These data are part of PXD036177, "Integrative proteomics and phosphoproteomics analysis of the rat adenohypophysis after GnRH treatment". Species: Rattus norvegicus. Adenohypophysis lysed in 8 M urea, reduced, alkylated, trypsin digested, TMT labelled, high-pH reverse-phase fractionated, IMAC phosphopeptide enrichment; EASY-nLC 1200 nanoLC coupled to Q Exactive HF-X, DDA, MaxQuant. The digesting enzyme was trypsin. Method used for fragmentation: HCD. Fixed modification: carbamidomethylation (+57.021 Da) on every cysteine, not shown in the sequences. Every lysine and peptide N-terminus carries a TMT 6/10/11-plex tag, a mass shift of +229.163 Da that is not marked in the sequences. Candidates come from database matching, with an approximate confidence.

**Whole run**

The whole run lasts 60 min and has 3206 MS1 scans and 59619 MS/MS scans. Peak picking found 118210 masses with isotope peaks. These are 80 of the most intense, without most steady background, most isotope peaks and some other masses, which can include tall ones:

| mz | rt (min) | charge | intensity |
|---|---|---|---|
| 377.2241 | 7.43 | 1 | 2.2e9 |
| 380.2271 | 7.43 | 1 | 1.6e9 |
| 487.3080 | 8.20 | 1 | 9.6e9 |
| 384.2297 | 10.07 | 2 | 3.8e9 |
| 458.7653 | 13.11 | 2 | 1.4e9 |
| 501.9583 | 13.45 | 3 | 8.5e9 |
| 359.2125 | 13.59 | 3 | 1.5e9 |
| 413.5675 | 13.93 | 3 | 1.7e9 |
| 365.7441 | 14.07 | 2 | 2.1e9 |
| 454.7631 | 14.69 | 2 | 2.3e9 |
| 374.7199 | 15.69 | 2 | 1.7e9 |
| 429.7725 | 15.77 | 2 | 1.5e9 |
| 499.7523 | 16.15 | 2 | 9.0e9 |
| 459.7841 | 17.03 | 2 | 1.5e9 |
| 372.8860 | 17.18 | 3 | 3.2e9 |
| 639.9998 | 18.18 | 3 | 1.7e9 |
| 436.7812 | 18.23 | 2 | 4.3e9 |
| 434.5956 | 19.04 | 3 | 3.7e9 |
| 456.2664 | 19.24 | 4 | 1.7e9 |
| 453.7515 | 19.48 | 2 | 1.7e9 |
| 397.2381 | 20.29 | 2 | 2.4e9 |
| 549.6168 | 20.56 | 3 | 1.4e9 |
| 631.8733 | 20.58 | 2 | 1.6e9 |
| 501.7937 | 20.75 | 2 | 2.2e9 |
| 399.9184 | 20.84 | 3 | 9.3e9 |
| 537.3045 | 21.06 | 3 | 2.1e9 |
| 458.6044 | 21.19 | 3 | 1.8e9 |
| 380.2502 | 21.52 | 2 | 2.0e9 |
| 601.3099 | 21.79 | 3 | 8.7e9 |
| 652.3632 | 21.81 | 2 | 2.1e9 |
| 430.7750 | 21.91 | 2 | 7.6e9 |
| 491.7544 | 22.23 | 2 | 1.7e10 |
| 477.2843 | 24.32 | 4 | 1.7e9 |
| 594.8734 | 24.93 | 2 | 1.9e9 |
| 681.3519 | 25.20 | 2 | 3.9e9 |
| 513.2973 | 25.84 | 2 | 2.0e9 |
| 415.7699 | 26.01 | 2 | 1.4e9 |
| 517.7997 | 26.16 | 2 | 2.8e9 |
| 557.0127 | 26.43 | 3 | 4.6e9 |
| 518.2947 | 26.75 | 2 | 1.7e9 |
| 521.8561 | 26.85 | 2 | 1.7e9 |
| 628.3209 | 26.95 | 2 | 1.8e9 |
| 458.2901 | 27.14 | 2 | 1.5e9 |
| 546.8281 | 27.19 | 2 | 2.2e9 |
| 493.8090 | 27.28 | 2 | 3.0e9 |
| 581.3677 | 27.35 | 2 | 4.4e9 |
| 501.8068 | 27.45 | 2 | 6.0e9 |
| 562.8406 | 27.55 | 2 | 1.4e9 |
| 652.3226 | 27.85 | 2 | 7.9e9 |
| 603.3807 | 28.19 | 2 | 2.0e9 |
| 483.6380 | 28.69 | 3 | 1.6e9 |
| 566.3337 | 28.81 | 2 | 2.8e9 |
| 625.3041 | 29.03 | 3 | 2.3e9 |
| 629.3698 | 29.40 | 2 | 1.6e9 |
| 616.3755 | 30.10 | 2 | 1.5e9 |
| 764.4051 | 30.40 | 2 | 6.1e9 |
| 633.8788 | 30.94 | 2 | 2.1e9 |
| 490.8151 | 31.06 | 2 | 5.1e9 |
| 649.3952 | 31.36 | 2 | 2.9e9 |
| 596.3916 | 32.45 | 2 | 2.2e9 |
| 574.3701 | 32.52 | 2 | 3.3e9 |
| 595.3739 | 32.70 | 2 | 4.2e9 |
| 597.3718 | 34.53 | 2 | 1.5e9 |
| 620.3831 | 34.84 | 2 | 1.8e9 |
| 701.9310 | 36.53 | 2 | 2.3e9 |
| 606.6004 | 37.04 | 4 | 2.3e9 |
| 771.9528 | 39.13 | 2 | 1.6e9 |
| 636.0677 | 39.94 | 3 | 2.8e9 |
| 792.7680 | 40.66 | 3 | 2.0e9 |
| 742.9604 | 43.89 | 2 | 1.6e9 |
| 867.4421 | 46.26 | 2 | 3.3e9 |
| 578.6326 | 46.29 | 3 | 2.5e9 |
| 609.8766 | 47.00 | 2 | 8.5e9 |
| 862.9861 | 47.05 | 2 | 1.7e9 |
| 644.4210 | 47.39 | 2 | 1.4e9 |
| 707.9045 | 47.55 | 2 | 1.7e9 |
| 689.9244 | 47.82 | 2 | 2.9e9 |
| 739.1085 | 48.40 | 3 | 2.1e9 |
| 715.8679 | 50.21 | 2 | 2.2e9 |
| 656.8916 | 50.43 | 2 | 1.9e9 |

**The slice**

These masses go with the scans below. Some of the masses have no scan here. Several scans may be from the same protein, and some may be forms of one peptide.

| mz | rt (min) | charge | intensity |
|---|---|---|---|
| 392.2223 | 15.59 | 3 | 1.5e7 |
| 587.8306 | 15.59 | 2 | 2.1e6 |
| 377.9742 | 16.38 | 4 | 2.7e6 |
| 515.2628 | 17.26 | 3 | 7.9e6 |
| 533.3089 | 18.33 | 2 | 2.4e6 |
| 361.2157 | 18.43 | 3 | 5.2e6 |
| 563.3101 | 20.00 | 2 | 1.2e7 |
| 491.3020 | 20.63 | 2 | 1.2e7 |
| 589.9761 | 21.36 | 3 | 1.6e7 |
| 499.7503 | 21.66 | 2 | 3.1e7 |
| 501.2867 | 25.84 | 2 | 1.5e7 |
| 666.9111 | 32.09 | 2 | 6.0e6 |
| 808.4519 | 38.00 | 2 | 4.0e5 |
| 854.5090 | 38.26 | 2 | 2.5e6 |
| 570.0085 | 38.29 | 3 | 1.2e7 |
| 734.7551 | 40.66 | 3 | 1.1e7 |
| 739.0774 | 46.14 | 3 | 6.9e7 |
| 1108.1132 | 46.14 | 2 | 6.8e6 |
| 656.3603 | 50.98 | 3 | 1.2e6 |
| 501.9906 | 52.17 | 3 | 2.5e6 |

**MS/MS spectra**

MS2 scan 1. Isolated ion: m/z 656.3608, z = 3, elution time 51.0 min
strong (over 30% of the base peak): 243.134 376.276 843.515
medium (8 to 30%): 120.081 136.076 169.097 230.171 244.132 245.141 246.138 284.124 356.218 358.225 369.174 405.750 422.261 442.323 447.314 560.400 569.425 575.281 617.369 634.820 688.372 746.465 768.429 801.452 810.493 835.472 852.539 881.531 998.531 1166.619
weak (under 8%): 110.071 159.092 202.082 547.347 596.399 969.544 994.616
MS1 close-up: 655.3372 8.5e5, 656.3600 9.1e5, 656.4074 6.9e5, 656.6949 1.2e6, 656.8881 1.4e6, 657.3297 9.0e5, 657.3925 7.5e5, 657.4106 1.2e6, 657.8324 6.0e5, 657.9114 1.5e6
Candidate: NACLLPAYFAVTEIR
ID confidence: fairly high
Assigned peaks: 617.369 is y5, 835.472 is y7, 998.531 is y8, 1166.619 is y10, 575.281 is b3, 688.372 is b4, 801.452 is b5, 969.544 is b7, 120.081 is imm(F), 136.076 is imm(Y), 230.171 is cleaved tag

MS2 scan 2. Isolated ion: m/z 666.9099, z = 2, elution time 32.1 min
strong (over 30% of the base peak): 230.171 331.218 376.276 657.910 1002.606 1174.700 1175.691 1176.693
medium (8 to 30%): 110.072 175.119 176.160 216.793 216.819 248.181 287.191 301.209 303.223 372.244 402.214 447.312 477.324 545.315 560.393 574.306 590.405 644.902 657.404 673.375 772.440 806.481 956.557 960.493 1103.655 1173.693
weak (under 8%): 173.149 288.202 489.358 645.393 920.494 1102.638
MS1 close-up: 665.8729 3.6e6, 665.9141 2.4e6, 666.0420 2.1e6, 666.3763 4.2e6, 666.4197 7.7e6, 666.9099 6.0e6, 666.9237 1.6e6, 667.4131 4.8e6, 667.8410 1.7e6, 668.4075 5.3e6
Candidate: TPVSELTK
ID confidence: high
Assigned peaks: 376.276 is y1, 477.324 is y2, 590.405 is y3, 806.481 is y5, 1002.606 is y7, 331.218 is b1, 303.223 is a1, 657.910 is precursor-18^2+, 230.171 is cleaved tag

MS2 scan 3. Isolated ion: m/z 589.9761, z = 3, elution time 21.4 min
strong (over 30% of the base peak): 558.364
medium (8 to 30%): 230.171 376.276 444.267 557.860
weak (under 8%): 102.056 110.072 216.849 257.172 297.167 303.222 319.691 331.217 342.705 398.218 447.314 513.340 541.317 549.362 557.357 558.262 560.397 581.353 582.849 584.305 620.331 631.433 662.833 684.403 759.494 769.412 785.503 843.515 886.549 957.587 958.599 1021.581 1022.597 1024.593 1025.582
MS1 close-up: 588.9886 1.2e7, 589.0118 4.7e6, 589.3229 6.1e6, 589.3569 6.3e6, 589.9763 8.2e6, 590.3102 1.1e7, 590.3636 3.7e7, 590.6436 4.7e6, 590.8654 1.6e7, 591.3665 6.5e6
Candidate: VDPPMGEEGNHK
ID confidence: high
Assigned peaks: 376.276 is y1, 513.340 is y2, 257.172 is y2^2+, 684.403 is y4, 342.705 is y4^2+, 662.833 is y10^2+, 444.267 is b2, 541.317 is b3, 769.412 is b5, 398.218 is y5-18^2+, 584.305 is precursor-17^3+, 102.056 is imm(E), 110.072 is imm(H), 230.171 is cleaved tag

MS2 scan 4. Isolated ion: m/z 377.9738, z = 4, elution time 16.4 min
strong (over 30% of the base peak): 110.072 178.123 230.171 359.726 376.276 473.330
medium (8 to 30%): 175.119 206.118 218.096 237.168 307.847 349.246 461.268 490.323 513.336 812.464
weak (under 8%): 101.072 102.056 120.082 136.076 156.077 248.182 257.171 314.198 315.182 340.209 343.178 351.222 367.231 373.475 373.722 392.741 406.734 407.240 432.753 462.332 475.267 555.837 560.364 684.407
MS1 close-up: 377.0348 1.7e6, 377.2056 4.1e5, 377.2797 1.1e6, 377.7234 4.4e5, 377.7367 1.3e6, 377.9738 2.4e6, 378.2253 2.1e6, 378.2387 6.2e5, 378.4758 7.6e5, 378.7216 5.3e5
Candidate: FIHGQHSPK
ID confidence: high
Assigned peaks: 376.276 is y1, 473.330 is y2, 237.168 is y2^2+, 560.364 is y3, 490.323 is b2, 314.198 is b3^2+, 684.407 is b4, 812.464 is b5, 406.734 is b5^2+, 475.267 is b6^2+, 340.209 is y4-18^2+, 432.753 is y6-18^2+, 349.246 is a1, 462.332 is a2, 373.475 is precursor-18^4+, 373.722 is precursor-17^4+, 101.072 is imm(Q), 110.072 is imm(H), 120.082 is imm(F), 230.171 is cleaved tag

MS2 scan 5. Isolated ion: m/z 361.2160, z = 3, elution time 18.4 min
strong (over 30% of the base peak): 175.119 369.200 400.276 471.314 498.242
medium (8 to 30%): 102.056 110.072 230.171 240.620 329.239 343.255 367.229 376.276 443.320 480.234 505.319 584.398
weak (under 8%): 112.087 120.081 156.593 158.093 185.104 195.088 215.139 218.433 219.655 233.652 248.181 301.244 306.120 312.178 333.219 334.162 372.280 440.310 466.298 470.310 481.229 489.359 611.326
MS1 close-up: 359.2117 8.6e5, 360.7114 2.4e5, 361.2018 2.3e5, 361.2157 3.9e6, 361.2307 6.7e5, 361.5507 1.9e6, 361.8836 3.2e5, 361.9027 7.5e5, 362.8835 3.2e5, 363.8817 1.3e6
Candidate: VAALEGHR
ID confidence: high
Assigned peaks: 175.119 is y1, 312.178 is y2, 156.593 is y2^2+, 369.200 is y3, 185.104 is y3^2+, 498.242 is y4, 611.326 is y5, 329.239 is b1, 400.276 is b2, 471.314 is b3, 584.398 is b4, 158.093 is y1-17, 480.234 is y4-18, 240.620 is y4-18^2+, 301.244 is a1, 372.280 is a2, 443.320 is a3, 195.088 is internal GH, 102.056 is imm(E), 110.072 is imm(H), 112.087 is imm(R-17), 230.171 is cleaved tag

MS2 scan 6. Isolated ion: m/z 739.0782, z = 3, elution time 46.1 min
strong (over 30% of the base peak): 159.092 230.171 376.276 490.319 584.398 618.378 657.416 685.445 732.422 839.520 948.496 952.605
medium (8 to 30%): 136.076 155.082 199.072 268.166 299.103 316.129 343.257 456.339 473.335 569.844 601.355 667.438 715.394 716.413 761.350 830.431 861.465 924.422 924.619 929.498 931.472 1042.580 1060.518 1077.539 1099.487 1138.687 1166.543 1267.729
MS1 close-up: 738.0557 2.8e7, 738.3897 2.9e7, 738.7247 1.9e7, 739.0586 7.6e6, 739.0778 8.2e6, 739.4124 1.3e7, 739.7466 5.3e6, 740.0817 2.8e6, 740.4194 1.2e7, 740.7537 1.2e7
Candidate: IIQTPGLWESENQNK
ID confidence: high
Assigned peaks: 376.276 is y1, 490.319 is y2, 618.378 is y3, 732.422 is y4, 861.465 is y5, 948.496 is y6, 1077.539 is y7, 343.257 is b1, 456.339 is b2, 584.398 is b3, 685.445 is b4, 839.520 is b6, 952.605 is b7, 1138.687 is b8, 1267.729 is b9, 601.355 is y3-17, 715.394 is y4-17, 931.472 is y6-17, 1060.518 is y7-17, 667.438 is b4-18, 155.082 is internal PG, 268.166 is internal PGL, 316.129 is internal WE, 159.092 is imm(W), 230.171 is cleaved tag

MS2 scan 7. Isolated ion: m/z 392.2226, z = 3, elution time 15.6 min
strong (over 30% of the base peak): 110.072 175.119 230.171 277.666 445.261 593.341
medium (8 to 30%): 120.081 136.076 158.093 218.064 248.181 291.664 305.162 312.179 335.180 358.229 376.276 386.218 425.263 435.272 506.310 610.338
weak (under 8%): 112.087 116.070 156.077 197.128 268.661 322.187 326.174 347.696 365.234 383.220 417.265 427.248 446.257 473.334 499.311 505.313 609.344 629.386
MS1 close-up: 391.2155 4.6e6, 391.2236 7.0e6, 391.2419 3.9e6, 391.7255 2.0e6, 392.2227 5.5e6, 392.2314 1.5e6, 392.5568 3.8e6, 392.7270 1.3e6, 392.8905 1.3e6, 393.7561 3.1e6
Candidate: QSHSALFR
ID confidence: high
Assigned peaks: 175.119 is y1, 322.187 is y2, 435.272 is y3, 506.310 is y4, 593.341 is y5, 358.229 is b1, 445.261 is b2, 291.664 is b3^2+, 335.180 is b4^2+, 158.093 is y1-17, 305.162 is y2-17, 326.174 is b4-18^2+, 417.265 is a2, 386.218 is precursor-18^3+, 110.072 is imm(H), 112.087 is imm(R-17), 120.081 is imm(F), 230.171 is cleaved tag

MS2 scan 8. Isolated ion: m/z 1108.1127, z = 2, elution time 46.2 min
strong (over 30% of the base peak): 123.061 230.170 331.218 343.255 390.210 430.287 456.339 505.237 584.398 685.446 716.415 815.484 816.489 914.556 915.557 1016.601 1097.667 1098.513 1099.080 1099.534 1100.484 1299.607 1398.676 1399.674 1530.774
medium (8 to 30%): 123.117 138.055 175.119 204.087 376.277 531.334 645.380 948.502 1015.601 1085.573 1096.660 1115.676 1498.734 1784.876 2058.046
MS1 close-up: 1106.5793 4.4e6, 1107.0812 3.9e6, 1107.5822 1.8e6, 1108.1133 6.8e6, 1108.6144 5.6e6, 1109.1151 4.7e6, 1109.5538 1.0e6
The same neutral mass as scan 6, in a different charge state and at about the same time. Shared peaks include that scan's b1, b2, b3, b4, y1 and y6.
Candidate: IIQTPGLWESENQNK
ID confidence: fairly high
Assigned peaks: 376.277 is y1, 948.502 is y6, 1530.774 is y11, 343.255 is b1, 456.339 is b2, 584.398 is b3, 685.446 is b4, 230.170 is cleaved tag

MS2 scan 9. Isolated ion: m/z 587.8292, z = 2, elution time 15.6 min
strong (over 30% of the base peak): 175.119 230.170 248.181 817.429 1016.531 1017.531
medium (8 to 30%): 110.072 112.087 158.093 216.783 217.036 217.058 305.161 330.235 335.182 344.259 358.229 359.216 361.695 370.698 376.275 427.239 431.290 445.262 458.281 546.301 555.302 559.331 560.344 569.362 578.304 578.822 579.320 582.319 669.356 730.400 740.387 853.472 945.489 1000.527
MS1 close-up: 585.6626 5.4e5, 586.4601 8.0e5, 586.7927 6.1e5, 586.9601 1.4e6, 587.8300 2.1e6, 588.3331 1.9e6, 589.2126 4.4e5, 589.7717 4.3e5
Same neutral mass as scan 7, at another charge and at about the same time. The peaks in common include that scan's b1, b2, b4^2+ and y1.
Candidate: QSHSALFR
ID confidence: high
Assigned peaks: 175.119 is y1, 730.400 is y6, 817.429 is y7, 358.229 is b1, 445.262 is b2, 582.319 is b3, 669.356 is b4, 335.182 is b4^2+, 740.387 is b5, 370.698 is b5^2+, 853.472 is b6, 427.239 is b6^2+, 158.093 is y1-17, 305.161 is y2-17, 361.695 is b5-18^2+, 330.235 is a1, 578.822 is precursor-18^2+, 579.320 is precursor-17^2+, 110.072 is imm(H), 112.087 is imm(R-17), 230.170 is cleaved tag

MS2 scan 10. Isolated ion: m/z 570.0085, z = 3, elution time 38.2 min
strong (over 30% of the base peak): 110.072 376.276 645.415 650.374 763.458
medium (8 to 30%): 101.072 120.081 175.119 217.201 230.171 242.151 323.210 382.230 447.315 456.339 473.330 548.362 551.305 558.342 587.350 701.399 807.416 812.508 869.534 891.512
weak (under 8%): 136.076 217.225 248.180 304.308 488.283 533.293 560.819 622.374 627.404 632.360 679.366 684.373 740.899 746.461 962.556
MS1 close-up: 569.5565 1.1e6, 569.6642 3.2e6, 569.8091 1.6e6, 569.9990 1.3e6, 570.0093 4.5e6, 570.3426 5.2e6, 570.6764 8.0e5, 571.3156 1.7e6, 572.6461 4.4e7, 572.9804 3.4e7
Candidate: AYSVLQATPTAK
ID confidence: high
Assigned peaks: 376.276 is y1, 447.315 is y2, 548.362 is y3, 645.415 is y4, 323.210 is y4^2+, 746.461 is y5, 551.305 is b3, 650.374 is b4, 763.458 is b5, 891.512 is b6, 962.556 is b7, 627.404 is y4-18, 533.293 is b3-18, 632.360 is b4-18, 622.374 is a4, 242.151 is internal LQ, 101.072 is imm(Q), 136.076 is imm(Y), 230.171 is cleaved tag

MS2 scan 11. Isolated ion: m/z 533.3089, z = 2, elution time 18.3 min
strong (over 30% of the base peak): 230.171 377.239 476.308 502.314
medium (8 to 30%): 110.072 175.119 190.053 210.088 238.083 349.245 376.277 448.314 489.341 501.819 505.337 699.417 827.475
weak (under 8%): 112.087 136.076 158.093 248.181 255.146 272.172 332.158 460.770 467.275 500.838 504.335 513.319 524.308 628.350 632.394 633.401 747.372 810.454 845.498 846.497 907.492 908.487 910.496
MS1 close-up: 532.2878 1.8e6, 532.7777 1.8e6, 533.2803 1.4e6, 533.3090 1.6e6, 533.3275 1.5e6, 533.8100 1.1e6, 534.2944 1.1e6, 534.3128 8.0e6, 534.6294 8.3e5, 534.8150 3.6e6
Candidate: SVTSLSSR
ID confidence: low
Assigned peaks: 175.119 is y1, 158.093 is y1-17, 332.158 is y3-17, 699.417 is b5-18, 524.308 is precursor-18^2+, 112.087 is imm(R-17), 230.171 is cleaved tag

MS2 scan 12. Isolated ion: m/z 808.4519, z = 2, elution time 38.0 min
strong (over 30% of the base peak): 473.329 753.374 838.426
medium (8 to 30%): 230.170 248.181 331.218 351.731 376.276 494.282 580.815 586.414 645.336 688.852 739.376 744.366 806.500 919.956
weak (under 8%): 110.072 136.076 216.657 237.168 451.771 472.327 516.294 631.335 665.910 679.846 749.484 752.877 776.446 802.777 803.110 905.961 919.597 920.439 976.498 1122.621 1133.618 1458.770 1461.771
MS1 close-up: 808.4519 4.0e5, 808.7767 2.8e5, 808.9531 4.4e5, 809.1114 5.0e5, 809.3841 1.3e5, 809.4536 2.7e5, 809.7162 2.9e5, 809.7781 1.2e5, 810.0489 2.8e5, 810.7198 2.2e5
Candidate: TYPLYMNQK
ID confidence: low
Lower-ranked matches: TYRCFVSPK (very low)
Assigned peaks (first sequence): 376.276 is y1, 1122.621 is y7, 331.218 is b1, 494.282 is b2, 136.076 is imm(Y), 230.170 is cleaved tag

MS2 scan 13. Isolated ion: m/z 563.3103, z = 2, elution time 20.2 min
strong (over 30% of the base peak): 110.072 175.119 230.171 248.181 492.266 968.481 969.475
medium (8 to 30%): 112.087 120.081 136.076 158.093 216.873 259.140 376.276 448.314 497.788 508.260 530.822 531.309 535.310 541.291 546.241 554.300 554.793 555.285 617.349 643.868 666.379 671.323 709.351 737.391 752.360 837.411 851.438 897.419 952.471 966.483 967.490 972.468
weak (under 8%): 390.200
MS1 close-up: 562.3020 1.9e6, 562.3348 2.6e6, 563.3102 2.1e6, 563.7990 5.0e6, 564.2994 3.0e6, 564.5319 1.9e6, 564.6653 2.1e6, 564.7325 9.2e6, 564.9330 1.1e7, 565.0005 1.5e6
Candidate: TEAFTTAR
ID confidence: low
Lower-ranked matches: TSFTTPSR (very low)
Assigned peaks (first sequence): 175.119 is y1, 158.093 is y1-17, 554.300 is precursor-18^2+, 554.793 is precursor-17^2+, 112.087 is imm(R-17), 120.081 is imm(F), 230.171 is cleaved tag

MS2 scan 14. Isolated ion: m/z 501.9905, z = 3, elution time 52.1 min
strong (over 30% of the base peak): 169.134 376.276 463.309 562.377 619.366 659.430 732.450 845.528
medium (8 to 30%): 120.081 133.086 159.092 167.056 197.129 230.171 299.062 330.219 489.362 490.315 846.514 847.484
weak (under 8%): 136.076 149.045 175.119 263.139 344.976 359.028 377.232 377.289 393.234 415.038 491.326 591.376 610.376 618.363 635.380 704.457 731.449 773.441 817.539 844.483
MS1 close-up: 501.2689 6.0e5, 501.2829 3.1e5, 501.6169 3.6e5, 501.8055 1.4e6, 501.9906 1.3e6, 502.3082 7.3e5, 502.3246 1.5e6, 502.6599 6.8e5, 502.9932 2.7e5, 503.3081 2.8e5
Candidate: FLELLPVSK
ID confidence: high
Assigned peaks: 376.276 is y1, 463.309 is y2, 562.377 is y3, 659.430 is y4, 330.219 is y4^2+, 619.366 is b3, 732.450 is b4, 845.528 is b5, 591.376 is a3, 704.457 is a4, 817.539 is a5, 169.134 is internal PV-28, 197.129 is internal PV, 120.081 is imm(F), 230.171 is cleaved tag

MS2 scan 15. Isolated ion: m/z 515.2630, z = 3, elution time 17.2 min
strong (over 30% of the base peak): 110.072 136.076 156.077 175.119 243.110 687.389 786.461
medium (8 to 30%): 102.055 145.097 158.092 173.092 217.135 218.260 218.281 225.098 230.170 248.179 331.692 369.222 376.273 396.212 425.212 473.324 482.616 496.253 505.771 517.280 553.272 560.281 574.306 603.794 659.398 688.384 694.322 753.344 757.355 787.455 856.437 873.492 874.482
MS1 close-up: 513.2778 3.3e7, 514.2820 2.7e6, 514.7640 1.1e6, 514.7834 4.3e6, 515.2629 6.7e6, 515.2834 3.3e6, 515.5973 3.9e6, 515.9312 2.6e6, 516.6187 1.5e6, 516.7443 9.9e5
Candidate: RFEEAEQSYR
ID confidence: high
Assigned peaks: 175.119 is y1, 425.212 is y3, 553.272 is y4, 753.344 is y6, 331.692 is b3^2+, 396.212 is b4^2+, 496.253 is b6^2+, 560.281 is b7^2+, 603.794 is b8^2+, 158.092 is y1-17, 102.055 is imm(E), 136.076 is imm(Y), 230.170 is cleaved tag

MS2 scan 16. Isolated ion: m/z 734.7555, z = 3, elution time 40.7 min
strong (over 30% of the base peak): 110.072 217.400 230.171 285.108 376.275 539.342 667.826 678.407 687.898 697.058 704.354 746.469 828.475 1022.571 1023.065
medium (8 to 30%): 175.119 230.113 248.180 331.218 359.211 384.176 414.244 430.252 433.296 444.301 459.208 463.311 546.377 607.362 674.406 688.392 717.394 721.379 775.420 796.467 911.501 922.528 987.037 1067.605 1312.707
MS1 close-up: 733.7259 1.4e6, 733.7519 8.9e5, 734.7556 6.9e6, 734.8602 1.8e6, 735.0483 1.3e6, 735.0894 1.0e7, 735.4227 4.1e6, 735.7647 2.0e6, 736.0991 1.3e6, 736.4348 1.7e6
Candidate: EAFSGPAAGKPFRPQAL
ID confidence: low
Assigned peaks: 828.475 is y7, 922.528 is y16^2+, 359.211 is b1, 430.252 is b2, 721.379 is b5, 687.898 is b10^2+, 331.218 is a1, 230.171 is cleaved tag

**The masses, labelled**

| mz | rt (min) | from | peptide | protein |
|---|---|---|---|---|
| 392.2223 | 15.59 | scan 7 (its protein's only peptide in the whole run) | QSHSALFR | Clcn7 (rests on one peptide) |
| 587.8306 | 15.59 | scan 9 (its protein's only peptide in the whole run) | QSHSALFR | Clcn7 (rests on one peptide) |
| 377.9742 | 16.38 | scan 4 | FIHGQHSPK | Med23 |
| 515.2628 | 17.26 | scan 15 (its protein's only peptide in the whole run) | RFEEAEQSYR | Tmtc4 (rests on one peptide) |
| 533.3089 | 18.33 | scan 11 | SVTSLSSR (only a guess) | Aak1, if the peptide is right |
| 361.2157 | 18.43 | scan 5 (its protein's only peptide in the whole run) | VAALEGHR | Ankrd50 (rests on one peptide) |
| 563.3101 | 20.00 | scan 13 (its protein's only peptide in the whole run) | TEAFTTAR (only a guess) | Abcd2, if the peptide is right (rests on one peptide) |
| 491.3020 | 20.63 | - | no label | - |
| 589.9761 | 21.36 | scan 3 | VDPPMGEEGNHK | Larp1 |
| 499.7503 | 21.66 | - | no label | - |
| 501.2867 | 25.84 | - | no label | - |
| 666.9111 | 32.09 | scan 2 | TPVSELTK | N4bp1 |
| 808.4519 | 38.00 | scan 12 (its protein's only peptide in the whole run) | TYPLYMNQK (uncertain) | Nmi, if the peptide is right (rests on one peptide) |
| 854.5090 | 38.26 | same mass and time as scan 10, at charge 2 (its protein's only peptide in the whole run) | AYSVLQATPTAK | Samd4b (rests on one peptide) |
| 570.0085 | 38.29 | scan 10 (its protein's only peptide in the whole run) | AYSVLQATPTAK | Samd4b (rests on one peptide) |
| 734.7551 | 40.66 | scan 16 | EAFSGPAAGKPFRPQAL (uncertain) | Aak1, if the peptide is right |
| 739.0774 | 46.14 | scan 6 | IIQTPGLWESENQNK | Rab18 |
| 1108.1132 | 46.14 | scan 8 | IIQTPGLWESENQNK | Rab18 |
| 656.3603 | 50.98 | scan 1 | NACLLPAYFAVTEIR | Med23 |
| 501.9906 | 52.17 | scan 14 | FLELLPVSK | Med23 |

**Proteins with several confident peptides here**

- Scans 1, 4 and 14: 3 peptides of Mediator of RNA polymerase II transcription subunit 23 (Med23, Q5EB59). These scans cover residues 66-74, 174-188 and 974-982 of its 1367 residues.